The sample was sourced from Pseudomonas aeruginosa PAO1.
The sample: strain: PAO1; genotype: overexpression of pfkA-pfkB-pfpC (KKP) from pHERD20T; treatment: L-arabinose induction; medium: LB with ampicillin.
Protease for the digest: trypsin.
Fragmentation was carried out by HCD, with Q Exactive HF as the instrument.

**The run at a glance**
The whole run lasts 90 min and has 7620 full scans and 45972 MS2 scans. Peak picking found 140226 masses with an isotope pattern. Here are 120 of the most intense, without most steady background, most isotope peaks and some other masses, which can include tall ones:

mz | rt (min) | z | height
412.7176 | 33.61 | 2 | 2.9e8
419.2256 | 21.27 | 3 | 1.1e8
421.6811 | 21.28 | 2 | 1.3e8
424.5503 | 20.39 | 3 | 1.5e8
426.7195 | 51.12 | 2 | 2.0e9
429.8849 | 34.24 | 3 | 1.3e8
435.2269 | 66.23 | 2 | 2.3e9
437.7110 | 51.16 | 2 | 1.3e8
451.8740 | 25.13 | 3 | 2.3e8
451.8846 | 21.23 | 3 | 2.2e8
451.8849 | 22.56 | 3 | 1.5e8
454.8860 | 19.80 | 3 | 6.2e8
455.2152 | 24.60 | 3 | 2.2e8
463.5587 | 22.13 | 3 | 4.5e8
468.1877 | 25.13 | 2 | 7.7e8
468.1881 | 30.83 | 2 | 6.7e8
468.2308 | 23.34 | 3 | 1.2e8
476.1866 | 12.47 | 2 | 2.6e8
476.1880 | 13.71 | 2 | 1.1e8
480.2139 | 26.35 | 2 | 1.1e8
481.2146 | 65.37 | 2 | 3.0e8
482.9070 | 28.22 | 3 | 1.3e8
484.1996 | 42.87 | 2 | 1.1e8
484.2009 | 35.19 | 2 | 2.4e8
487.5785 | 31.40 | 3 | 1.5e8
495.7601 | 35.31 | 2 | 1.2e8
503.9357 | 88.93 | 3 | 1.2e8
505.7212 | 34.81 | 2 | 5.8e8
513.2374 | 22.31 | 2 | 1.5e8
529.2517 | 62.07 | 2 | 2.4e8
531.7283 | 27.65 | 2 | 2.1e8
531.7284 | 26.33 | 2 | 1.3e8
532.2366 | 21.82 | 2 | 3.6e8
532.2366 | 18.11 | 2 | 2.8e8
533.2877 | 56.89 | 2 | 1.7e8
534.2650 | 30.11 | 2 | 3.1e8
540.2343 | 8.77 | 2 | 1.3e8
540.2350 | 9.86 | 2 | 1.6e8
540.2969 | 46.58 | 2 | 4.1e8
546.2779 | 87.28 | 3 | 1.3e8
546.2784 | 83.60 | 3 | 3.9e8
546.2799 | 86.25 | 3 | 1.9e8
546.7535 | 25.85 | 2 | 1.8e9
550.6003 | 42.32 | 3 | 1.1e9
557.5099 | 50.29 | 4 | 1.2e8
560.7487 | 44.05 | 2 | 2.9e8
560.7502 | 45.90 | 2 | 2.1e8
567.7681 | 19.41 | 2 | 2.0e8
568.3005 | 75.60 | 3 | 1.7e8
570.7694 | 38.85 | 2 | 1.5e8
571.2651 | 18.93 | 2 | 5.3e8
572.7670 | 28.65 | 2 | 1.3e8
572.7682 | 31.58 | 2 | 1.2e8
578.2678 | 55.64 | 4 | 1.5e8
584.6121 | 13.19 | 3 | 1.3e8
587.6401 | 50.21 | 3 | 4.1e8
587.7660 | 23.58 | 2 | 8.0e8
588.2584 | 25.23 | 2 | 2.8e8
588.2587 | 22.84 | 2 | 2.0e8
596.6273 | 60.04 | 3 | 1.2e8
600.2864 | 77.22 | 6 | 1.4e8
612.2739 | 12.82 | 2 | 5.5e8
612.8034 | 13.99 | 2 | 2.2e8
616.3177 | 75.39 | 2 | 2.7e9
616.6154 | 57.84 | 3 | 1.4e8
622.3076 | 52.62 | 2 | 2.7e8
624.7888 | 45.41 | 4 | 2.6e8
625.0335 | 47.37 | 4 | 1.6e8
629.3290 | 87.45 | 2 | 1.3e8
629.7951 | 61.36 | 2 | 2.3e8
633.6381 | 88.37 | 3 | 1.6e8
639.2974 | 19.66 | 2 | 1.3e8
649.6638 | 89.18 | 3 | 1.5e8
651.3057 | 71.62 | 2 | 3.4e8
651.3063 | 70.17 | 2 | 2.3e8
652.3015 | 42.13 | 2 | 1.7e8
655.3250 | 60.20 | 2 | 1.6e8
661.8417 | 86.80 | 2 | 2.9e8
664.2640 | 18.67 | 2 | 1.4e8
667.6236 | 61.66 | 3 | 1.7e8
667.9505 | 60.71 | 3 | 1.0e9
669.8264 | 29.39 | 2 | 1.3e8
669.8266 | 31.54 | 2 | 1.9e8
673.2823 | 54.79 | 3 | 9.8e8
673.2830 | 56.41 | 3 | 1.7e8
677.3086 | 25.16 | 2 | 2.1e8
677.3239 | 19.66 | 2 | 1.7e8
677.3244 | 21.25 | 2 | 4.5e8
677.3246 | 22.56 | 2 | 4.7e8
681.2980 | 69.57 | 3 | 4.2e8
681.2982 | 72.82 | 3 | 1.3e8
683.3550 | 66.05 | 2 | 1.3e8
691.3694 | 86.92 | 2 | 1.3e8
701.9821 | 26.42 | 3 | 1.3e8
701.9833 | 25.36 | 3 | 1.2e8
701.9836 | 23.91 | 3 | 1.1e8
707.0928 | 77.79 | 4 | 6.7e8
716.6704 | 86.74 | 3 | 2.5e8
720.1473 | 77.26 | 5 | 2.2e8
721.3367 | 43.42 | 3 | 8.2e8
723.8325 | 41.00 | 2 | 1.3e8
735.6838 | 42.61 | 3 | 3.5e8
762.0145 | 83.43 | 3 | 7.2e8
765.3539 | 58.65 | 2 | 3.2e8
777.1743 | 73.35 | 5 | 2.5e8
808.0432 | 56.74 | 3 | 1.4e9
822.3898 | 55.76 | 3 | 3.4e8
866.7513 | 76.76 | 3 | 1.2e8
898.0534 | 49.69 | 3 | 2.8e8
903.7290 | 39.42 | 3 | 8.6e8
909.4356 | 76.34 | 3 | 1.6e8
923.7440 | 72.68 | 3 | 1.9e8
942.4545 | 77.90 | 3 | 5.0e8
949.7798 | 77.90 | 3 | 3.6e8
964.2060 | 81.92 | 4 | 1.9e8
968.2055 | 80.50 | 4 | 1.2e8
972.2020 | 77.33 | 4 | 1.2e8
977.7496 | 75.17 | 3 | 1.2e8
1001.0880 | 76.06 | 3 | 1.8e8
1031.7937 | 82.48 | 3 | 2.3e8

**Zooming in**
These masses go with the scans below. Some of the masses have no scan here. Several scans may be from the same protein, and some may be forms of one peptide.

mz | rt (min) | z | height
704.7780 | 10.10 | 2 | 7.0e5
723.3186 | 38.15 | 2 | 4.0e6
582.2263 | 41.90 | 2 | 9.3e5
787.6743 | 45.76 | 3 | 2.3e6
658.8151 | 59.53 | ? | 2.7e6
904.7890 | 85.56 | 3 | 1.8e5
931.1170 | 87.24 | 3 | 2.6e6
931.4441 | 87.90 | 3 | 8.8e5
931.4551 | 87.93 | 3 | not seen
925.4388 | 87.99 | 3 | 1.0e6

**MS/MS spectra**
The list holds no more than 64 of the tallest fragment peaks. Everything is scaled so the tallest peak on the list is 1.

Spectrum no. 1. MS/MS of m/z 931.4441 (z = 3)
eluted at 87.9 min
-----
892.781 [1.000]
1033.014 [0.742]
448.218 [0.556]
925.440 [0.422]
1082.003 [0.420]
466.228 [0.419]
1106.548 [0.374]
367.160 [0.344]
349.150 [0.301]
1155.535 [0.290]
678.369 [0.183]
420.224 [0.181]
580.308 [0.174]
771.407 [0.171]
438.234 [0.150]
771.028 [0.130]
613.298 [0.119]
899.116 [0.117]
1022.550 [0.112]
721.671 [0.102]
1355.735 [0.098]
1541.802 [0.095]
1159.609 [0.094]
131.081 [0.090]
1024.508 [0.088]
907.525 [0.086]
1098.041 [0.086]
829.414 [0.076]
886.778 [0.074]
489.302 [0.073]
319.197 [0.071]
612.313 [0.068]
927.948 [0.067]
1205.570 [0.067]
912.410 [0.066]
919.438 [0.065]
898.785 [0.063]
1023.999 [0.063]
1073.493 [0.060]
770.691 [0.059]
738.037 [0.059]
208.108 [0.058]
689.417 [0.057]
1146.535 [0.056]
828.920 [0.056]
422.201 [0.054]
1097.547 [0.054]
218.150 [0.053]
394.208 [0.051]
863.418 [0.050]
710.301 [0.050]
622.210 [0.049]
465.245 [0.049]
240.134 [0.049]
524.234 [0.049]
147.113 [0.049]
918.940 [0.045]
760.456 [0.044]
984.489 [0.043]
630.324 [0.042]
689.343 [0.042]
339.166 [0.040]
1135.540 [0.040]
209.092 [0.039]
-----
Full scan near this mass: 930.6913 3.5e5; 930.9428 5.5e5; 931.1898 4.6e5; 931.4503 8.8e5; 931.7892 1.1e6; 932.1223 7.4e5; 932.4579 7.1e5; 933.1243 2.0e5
Candidate peptides:
- QPGTVFPLES(+79.97)DGEPVHDFASLGLTAK	0.99
Source protein: Anaerobically-induced outer membrane porin OprE (oprE, G3XDA5) (or a close relative)
Fragment matches:
  147.113 y1
  218.150 y2
  319.197 y3
  489.302 y5
  689.417 y7
  760.456 y8
  907.525 y9
  1022.550 y10
  1159.609 y11
  580.308 y11²⁺
  1355.735 y13
  678.369 y13²⁺
  1541.802 y15
  771.407 y15²⁺
  828.920 y16²⁺
  912.410 y17²⁺
  1082.003 y20²⁺
  1155.535 y21²⁺
  630.324 b6
  863.418 y17-H3PO4²⁺
  927.948 y18-H3PO4²⁺
  984.489 y19-H3PO4²⁺
  1033.014 y20-H3PO4²⁺
  1073.493 y20-NH3²⁺
  1106.548 y21-H3PO4²⁺
  1146.535 y21-H2O²⁺
  208.108 b2-H2O
  209.092 b2-NH3
  367.160 b4-NH3
  465.245 b5-H2O
  466.228 b5-NH3
  612.313 b6-H2O
  613.298 b6-NH3
  898.785 p-H3PO4³⁺
  925.440 p-H2O³⁺
  622.210 PLES(+79.97)D internal
  829.414 y16²⁺ isotope
  899.116 p-H3PO4³⁺ isotope

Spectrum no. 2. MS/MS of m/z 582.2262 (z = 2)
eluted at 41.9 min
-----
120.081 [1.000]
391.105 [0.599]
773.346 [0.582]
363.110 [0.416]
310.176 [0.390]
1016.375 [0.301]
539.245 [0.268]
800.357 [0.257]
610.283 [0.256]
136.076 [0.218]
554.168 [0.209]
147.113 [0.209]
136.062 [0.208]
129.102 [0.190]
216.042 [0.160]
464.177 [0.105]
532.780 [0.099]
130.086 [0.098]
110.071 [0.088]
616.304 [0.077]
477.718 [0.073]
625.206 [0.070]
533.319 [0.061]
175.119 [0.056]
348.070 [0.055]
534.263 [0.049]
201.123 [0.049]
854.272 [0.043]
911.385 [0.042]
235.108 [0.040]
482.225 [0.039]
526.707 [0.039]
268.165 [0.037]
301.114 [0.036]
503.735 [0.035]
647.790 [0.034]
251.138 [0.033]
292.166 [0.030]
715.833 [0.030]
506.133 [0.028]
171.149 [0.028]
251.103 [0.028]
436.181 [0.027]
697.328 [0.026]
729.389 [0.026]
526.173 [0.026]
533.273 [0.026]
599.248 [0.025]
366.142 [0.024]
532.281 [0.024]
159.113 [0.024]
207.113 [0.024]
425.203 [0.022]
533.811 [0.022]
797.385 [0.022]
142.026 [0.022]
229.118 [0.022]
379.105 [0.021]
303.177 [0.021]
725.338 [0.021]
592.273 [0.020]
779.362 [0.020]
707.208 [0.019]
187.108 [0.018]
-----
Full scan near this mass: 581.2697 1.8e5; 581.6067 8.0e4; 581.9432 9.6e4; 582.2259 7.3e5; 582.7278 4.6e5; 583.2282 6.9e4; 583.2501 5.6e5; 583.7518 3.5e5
Candidate peptides:
- FY(+79.97)YAGGDYK	0.99
Source protein: Anaerobically-induced outer membrane porin OprE (oprE, G3XDA5)
Fragment matches:
  147.113 y1
  310.176 y2
  425.203 y3
  482.225 y4
  539.245 y5
  610.283 y6
  773.346 y7
  1016.375 y8
  391.105 b2
  554.168 b3
  625.206 b4
  854.272 b7
  129.102 y1-H2O
  130.086 y1-NH3
  292.166 y2-H2O
  592.273 y6-H2O
  363.110 a2
  526.173 a3
  207.113 YA-CO internal
  235.108 YA internal
  301.114 AGGD internal
  120.081 F immonium
  136.076 Y immonium
  216.042 Y(ph) immonium

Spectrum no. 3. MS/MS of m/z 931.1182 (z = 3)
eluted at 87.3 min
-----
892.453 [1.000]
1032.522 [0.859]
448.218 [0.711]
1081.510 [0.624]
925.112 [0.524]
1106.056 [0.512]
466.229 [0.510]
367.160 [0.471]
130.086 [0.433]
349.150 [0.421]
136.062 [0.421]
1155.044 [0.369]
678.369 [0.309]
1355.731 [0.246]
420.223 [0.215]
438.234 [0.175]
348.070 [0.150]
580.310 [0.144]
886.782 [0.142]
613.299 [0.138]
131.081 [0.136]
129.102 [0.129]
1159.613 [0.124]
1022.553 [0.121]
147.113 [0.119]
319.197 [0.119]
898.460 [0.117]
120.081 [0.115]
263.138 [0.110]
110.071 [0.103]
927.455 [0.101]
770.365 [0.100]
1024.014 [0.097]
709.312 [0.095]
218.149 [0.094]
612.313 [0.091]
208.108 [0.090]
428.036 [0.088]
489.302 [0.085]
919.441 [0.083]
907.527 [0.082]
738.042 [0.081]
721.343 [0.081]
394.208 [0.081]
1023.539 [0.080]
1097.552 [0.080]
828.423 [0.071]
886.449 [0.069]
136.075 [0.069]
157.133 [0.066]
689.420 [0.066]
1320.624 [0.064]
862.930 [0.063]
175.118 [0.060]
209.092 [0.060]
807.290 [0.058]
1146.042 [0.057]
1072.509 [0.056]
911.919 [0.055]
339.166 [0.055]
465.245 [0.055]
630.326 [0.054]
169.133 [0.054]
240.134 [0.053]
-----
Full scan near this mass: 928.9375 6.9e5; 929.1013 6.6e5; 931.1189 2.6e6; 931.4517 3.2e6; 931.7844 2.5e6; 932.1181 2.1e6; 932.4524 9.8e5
Candidate peptides:
- QPGTVFPLES(+79.97)NGEPVHDFASLGLTAK	0.99
Source protein: Anaerobically-induced outer membrane porin OprE (oprE, G3XDA5)
Fragment matches:
  147.113 y1
  218.149 y2
  319.197 y3
  489.302 y5
  689.420 y7
  907.527 y9
  1022.553 y10
  1159.613 y11
  580.310 y11²⁺
  1355.731 y13
  678.369 y13²⁺
  828.423 y16²⁺
  911.919 y17²⁺
  1081.510 y20²⁺
  1155.044 y21²⁺
  630.326 b6
  129.102 y1-H2O
  130.086 y1-NH3
  862.930 y17-H3PO4²⁺
  927.455 y18-H3PO4²⁺
  1032.522 y20-H3PO4²⁺
  1072.509 y20-H2O²⁺
  1106.056 y21-H3PO4²⁺
  1146.042 y21-H2O²⁺
  208.108 b2-H2O
  209.092 b2-NH3
  367.160 b4-NH3
  465.245 b5-H2O
  466.229 b5-NH3
  612.313 b6-H2O
  613.299 b6-NH3
  898.460 p-H3PO4³⁺
  925.112 p-H2O³⁺
  110.071 H immonium
  120.081 F immonium

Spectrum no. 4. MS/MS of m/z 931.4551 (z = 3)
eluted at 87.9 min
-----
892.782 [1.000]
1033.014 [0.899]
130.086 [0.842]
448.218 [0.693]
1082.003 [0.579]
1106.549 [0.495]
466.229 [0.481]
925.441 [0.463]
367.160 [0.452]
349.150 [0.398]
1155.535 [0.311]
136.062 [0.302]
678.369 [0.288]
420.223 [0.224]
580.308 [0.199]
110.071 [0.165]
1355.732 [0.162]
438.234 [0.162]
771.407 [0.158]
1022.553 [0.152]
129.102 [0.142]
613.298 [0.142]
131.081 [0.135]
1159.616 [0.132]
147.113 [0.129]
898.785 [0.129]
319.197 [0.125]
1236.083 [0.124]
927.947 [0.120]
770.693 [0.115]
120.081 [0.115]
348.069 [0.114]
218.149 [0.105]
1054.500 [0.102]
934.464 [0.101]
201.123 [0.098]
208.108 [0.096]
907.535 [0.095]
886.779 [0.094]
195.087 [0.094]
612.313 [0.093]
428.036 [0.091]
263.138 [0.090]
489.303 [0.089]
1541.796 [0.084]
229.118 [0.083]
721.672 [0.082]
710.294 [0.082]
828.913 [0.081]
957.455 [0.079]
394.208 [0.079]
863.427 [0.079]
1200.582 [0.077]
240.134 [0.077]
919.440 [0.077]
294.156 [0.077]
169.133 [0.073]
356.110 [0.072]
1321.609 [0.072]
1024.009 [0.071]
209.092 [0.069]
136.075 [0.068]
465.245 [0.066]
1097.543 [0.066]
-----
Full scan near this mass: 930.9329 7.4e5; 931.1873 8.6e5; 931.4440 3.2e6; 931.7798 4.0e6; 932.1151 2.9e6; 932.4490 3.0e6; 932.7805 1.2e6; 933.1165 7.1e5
The same precursor as scan 1 and at about the same time. Shared peaks include that scan's y11²⁺, y13, y13²⁺, y15, y15²⁺, y16²⁺, y20²⁺ and y21²⁺.
Candidate peptides:
- QPGTVFPLES(+79.97)DGEPVHDFASLGLTAK	0.90
Source protein: Anaerobically-induced outer membrane porin OprE (oprE, G3XDA5) (or a close relative)
Fragment matches:
  147.113 y1
  218.149 y2
  319.197 y3
  489.303 y5
  1022.553 y10
  1159.616 y11
  580.308 y11²⁺
  1355.732 y13
  678.369 y13²⁺
  1541.796 y15
  771.407 y15²⁺
  828.913 y16²⁺
  1082.003 y20²⁺
  1155.535 y21²⁺
  129.102 y1-H2O
  130.086 y1-NH3
  201.123 y2-NH3
  863.427 y17-H3PO4²⁺
  927.947 y18-H3PO4²⁺
  1033.014 y20-H3PO4²⁺
  1106.549 y21-H3PO4²⁺
  208.108 b2-H2O
  209.092 b2-NH3
  367.160 b4-NH3
  465.245 b5-H2O
  466.229 b5-NH3
  612.313 b6-H2O
  613.298 b6-NH3
  898.785 p-H3PO4³⁺
  925.441 p-H2O³⁺
  110.071 H immonium
  120.081 F immonium

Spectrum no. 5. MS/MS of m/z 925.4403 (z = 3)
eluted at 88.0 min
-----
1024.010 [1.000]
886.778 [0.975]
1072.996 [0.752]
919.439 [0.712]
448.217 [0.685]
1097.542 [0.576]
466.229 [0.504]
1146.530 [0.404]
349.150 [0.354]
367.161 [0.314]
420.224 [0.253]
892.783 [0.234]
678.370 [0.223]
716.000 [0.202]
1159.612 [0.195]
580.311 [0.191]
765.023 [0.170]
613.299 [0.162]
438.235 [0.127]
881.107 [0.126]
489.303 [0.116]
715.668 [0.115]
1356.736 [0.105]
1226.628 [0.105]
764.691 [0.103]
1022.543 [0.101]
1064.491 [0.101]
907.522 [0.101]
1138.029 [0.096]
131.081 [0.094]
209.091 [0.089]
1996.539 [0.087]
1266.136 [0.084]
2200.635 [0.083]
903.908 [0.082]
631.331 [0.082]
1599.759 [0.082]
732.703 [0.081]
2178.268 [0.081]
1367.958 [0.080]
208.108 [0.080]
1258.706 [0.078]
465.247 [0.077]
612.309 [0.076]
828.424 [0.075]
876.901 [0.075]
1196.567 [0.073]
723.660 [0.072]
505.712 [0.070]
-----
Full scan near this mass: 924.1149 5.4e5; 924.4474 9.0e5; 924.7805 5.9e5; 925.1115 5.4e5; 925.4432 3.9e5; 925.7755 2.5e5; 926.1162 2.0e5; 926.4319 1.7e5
Against scan 3, the neutral mass is about 17.03 Da lighter. Recurring here: that scan's y5, y9, y10, y11, y11²⁺, y13²⁺ and y16²⁺. Shifted by that mass: scan 3's b6 to 613.299.
Candidate peptides:
- (-17.03)-QPGTVFPLES(+79.97)NGEPVHDFASLGLTAK	0.90
Source protein: Anaerobically-induced outer membrane porin OprE (oprE, G3XDA5)
Fragment matches:
  489.303 y5
  907.522 y9
  1022.543 y10
  1159.612 y11
  580.311 y11²⁺
  678.370 y13²⁺
  828.424 y16²⁺
  209.091 b2
  367.161 b4
  466.229 b5
  613.299 b6
  1072.996 y20-NH3²⁺
  1146.530 y21-NH3²⁺
  349.150 b4-H2O
  448.217 b5-H2O
  438.235 a5
  892.783 p-H3PO4³⁺
  919.439 p-H2O³⁺

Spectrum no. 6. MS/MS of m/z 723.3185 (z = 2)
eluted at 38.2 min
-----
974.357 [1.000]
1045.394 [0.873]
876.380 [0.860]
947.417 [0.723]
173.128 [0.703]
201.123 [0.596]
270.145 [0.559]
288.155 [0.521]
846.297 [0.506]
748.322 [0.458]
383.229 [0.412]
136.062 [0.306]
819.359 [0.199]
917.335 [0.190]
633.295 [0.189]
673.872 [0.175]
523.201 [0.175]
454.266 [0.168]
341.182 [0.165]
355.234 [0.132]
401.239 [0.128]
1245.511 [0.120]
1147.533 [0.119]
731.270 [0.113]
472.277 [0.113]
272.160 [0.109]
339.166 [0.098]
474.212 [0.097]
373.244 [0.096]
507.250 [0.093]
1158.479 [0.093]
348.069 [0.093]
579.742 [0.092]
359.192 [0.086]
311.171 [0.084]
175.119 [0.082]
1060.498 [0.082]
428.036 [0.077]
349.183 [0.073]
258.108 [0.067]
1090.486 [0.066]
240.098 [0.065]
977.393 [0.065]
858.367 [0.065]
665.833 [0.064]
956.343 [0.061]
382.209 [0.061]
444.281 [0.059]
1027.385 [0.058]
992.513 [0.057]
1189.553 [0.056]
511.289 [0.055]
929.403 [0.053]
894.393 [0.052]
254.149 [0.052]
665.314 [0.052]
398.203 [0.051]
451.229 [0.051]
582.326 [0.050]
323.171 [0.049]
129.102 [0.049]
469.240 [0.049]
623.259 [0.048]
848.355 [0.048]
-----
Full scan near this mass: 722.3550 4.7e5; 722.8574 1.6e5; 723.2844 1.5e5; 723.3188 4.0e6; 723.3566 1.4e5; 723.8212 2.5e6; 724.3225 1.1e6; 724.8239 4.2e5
Candidate peptides:
- SLSIAGAN(+0.98)GS(+79.97)SASSR	0.90
Source protein: Anaerobically-induced outer membrane porin OprE (oprE, G3XDA5)
Fragment matches:
  175.119 y1
  349.183 y3
  507.250 y5
  731.270 y7
  846.297 y8
  917.335 y9
  974.357 y10
  1045.394 y11
  523.201 y11²⁺
  1158.479 y12
  579.742 y12²⁺
  1245.511 y13
  623.259 y13²⁺
  201.123 b2
  288.155 b3
  401.239 b4
  472.277 b5
  633.295 y7-H3PO4
  748.322 y8-H3PO4
  819.359 y9-H3PO4
  876.380 y10-H3PO4
  956.343 y10-H2O
  947.417 y11-H3PO4
  1027.385 y11-H2O
  474.212 y11-H3PO4²⁺
  1060.498 y12-H3PO4
  1147.533 y13-H3PO4
  270.145 b3-H2O
  383.229 b4-H2O
  454.266 b5-H2O
  511.289 b6-H2O
  582.326 b7-H2O
  173.128 a2
  373.244 a4
  444.281 a5
  254.149 SIA-H2O internal
  272.160 SIA internal

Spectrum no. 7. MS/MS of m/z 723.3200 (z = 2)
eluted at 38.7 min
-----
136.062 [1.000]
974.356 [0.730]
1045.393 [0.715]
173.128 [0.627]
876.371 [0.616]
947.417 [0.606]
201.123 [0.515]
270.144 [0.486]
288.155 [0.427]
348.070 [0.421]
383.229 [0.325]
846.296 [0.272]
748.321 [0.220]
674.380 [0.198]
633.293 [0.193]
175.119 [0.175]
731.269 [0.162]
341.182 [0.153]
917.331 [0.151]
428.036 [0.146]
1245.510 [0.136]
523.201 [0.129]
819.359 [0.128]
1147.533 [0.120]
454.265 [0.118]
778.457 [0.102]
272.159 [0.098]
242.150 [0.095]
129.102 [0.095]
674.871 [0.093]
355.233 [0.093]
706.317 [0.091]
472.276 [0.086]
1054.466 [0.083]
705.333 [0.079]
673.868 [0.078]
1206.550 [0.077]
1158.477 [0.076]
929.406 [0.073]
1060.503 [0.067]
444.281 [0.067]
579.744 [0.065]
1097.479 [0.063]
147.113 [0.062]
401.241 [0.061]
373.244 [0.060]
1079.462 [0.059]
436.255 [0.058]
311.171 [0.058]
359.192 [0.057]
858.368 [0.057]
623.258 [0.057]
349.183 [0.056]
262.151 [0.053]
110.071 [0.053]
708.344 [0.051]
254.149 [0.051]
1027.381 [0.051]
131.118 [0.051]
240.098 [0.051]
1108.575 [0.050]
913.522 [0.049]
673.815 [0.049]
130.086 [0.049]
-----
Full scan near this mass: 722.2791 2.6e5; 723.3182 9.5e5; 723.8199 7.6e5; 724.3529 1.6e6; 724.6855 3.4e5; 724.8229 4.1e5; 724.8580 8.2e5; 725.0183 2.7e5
Same precursor as scan 6. Shared peaks include scan 6's y9, y10, y11, y11²⁺, y12, y12²⁺, y13 and y13²⁺.
Candidate peptides:
- SLSIAGAN(+0.98)GS(+79.97)SASSR	0.90
Source protein: Anaerobically-induced outer membrane porin OprE (oprE, G3XDA5)
Fragment matches:
  175.119 y1
  262.151 y2
  349.183 y3
  731.269 y7
  846.296 y8
  917.331 y9
  974.356 y10
  1045.393 y11
  523.201 y11²⁺
  1158.477 y12
  579.744 y12²⁺
  1245.510 y13
  623.258 y13²⁺
  201.123 b2
  288.155 b3
  401.241 b4
  472.276 b5
  633.293 y7-H3PO4
  748.321 y8-H3PO4
  819.359 y9-H3PO4
  876.371 y10-H3PO4
  947.417 y11-H3PO4
  1027.381 y11-H2O
  1060.503 y12-H3PO4
  1147.533 y13-H3PO4
  270.144 b3-H2O
  383.229 b4-H2O
  454.265 b5-H2O
  173.128 a2
  373.244 a4
  444.281 a5
  242.150 IAG internal
  254.149 SIA-H2O internal
  272.159 SIA internal

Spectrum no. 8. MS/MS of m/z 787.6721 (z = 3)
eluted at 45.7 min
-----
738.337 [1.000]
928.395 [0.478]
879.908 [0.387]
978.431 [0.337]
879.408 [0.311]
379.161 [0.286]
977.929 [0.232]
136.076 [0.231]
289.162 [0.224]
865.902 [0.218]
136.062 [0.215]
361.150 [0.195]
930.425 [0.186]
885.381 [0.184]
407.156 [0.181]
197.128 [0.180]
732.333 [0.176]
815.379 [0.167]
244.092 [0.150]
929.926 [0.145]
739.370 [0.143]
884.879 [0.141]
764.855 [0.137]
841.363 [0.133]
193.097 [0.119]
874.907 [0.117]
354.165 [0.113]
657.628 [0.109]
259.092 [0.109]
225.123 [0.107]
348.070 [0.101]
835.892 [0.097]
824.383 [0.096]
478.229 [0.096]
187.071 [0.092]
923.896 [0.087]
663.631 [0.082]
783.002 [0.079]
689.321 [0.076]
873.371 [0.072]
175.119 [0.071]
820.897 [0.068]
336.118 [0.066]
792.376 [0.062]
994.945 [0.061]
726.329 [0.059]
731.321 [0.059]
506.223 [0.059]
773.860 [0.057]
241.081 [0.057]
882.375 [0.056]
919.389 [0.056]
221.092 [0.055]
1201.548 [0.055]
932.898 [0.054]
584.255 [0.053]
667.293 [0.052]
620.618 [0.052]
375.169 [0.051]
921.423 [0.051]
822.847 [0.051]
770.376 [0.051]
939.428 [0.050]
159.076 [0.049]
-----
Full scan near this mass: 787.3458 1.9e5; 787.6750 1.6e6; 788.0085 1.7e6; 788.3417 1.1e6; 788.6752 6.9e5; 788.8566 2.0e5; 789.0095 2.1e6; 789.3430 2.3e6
Candidate peptides:
- ADGYVSSGYYGSGVT(+79.97)KGEVDNR	0.65
- ADGYVSSGYYGS(+79.97)GVTKGEVDNR	0.35
These differ only in where the modification sits.
Source protein: Anaerobically-induced outer membrane porin OprE (oprE, G3XDA5)
Fragment matches, assuming the first:
  175.119 y1
  289.162 y2
  689.321 y6
  731.321 y13²⁺
  841.363 y15²⁺
  884.879 y16²⁺
  928.395 y17²⁺
  977.929 y18²⁺
  187.071 b2
  244.092 b3
  407.156 b4
  506.223 b5
  792.376 y15-H3PO4²⁺
  835.892 y16-H3PO4²⁺
  879.408 y17-H3PO4²⁺
  919.389 y17-H2O²⁺
  930.425 b19-H3PO4²⁺
  159.076 a2
  379.161 a4
  478.229 a5
  336.118 DGY internal
  136.076 Y immonium
  879.908 y17-H3PO4²⁺ isotope
  885.381 y16²⁺ isotope
  978.431 y18²⁺ isotope

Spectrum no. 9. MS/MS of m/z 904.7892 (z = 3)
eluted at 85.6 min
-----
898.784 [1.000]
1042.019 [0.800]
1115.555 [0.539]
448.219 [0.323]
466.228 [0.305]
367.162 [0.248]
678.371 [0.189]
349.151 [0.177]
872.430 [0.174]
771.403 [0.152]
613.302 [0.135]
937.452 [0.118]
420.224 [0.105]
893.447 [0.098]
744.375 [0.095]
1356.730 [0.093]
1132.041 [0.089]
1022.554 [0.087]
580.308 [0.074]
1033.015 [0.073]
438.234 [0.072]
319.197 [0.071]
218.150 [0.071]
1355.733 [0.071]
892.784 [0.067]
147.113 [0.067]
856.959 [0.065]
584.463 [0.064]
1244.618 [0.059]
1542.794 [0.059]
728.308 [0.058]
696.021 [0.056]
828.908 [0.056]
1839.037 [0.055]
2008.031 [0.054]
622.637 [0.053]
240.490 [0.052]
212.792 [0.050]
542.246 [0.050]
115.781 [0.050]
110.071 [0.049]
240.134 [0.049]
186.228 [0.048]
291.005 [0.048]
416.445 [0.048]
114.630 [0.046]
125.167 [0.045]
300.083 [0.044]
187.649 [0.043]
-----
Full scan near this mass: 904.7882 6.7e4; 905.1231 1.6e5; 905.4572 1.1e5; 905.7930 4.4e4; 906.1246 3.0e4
Compared with scan 1, this peptide measures about 79.96 Da lighter. Shared peaks include scan 1's y2, y3, y10, y11²⁺, y13, y13²⁺, y15²⁺ and y16²⁺. Moved by the same mass, divided by the ion's charge: that scan's y17²⁺ to 872.430, y20²⁺ to 1042.019, y21²⁺ to 1115.555.
Candidate peptides:
- QPGTVFPLESDGEPVHDFASLGLTAK	0.85
- anything else	0.15
Source protein: Anaerobically-induced outer membrane porin OprE (oprE, G3XDA5) (or a close relative)
Fragment matches:
  147.113 y1
  218.150 y2
  319.197 y3
  1022.554 y10
  580.308 y11²⁺
  1355.733 y13
  678.371 y13²⁺
  771.403 y15²⁺
  828.908 y16²⁺
  872.430 y17²⁺
  1042.019 y20²⁺
  1115.555 y21²⁺
  1033.015 y20-H2O²⁺
  367.162 b4-NH3
  466.228 b5-NH3
  613.302 b6-NH3
  1132.041 b22-H2O²⁺
  898.784 p-H2O³⁺
  542.246 PLESD internal
  110.071 H immonium
  1356.730 y13 isotope

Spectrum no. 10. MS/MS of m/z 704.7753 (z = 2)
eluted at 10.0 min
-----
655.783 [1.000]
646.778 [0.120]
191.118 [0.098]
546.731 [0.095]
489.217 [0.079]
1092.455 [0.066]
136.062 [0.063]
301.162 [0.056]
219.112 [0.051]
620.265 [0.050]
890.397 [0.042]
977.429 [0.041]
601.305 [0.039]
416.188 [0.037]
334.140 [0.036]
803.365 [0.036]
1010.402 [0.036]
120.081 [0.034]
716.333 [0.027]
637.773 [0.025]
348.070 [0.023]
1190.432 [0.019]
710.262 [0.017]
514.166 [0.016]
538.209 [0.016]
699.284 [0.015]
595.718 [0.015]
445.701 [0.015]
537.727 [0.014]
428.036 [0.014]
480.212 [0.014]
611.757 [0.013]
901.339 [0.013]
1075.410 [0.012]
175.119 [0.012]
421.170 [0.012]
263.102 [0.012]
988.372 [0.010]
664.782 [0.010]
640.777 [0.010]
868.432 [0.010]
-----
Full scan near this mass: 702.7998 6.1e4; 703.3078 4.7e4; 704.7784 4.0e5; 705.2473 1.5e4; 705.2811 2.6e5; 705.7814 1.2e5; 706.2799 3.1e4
Candidate peptides:
- AFDSSSDGKN(+0.98)GS(+79.97)R	0.70
- anything else	0.30
Source protein: Anaerobically-induced outer membrane porin OprE (oprE, G3XDA5), if the peptide is right
Fragment matches:
  175.119 y1
  514.166 y4
  699.284 y6
  901.339 y8
  988.372 y9
  1075.410 y10
  538.209 y10²⁺
  1190.432 y11
  595.718 y11²⁺
  219.112 b2
  334.140 b3
  421.170 b4
  710.262 b7
  1010.402 b10
  301.162 y3-H3PO4
  416.188 y4-H3PO4
  601.305 y6-H3PO4
  716.333 y7-H3PO4
  803.365 y8-H3PO4
  890.397 y9-H3PO4
  445.701 y9-H3PO4²⁺
  977.429 y10-H3PO4
  489.217 y10-H3PO4²⁺
  1092.455 y11-H3PO4
  546.731 y11-H3PO4²⁺
  620.265 y12-H3PO4²⁺
  191.118 a2
  655.783 p-H3PO4²⁺
  263.102 FD internal
  120.081 F immonium

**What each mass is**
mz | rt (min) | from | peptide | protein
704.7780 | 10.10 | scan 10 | AFDSSSDGKN(+0.98)GS(+79.97)R (uncertain) | oprE, if the peptide is right
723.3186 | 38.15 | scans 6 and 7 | SLSIAGAN(+0.98)GS(+79.97)SASSR | oprE
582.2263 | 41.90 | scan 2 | FY(+79.97)YAGGDYK | oprE
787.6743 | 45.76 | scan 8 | ADGYVSSGYYGSGVT(+79.97)KGEVDNR (site uncertain) | oprE
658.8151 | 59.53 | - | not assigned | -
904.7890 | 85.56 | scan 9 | QPGTVFPLESDGEPVHDFASLGLTAK | oprE (or a close relative)
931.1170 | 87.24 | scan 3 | QPGTVFPLES(+79.97)NGEPVHDFASLGLTAK | oprE
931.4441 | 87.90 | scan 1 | QPGTVFPLES(+79.97)DGEPVHDFASLGLTAK | oprE (or a close relative)
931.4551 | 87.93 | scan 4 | QPGTVFPLES(+79.97)DGEPVHDFASLGLTAK | oprE (or a close relative)
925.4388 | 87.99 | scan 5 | (-17.03)-QPGTVFPLES(+79.97)NGEPVHDFASLGLTAK | oprE

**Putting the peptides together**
- Scans 1, 2, 3, 4, 5, 6, 7, 8 and 9: 5 peptides of Anaerobically-induced outer membrane porin OprE (oprE, G3XDA5). These scans cover residues 109-134, 199-213, 218-226 and 284-305 of its 460 residues. 1 of the peptides could also come from a close relative. Scan 10 may belong here too.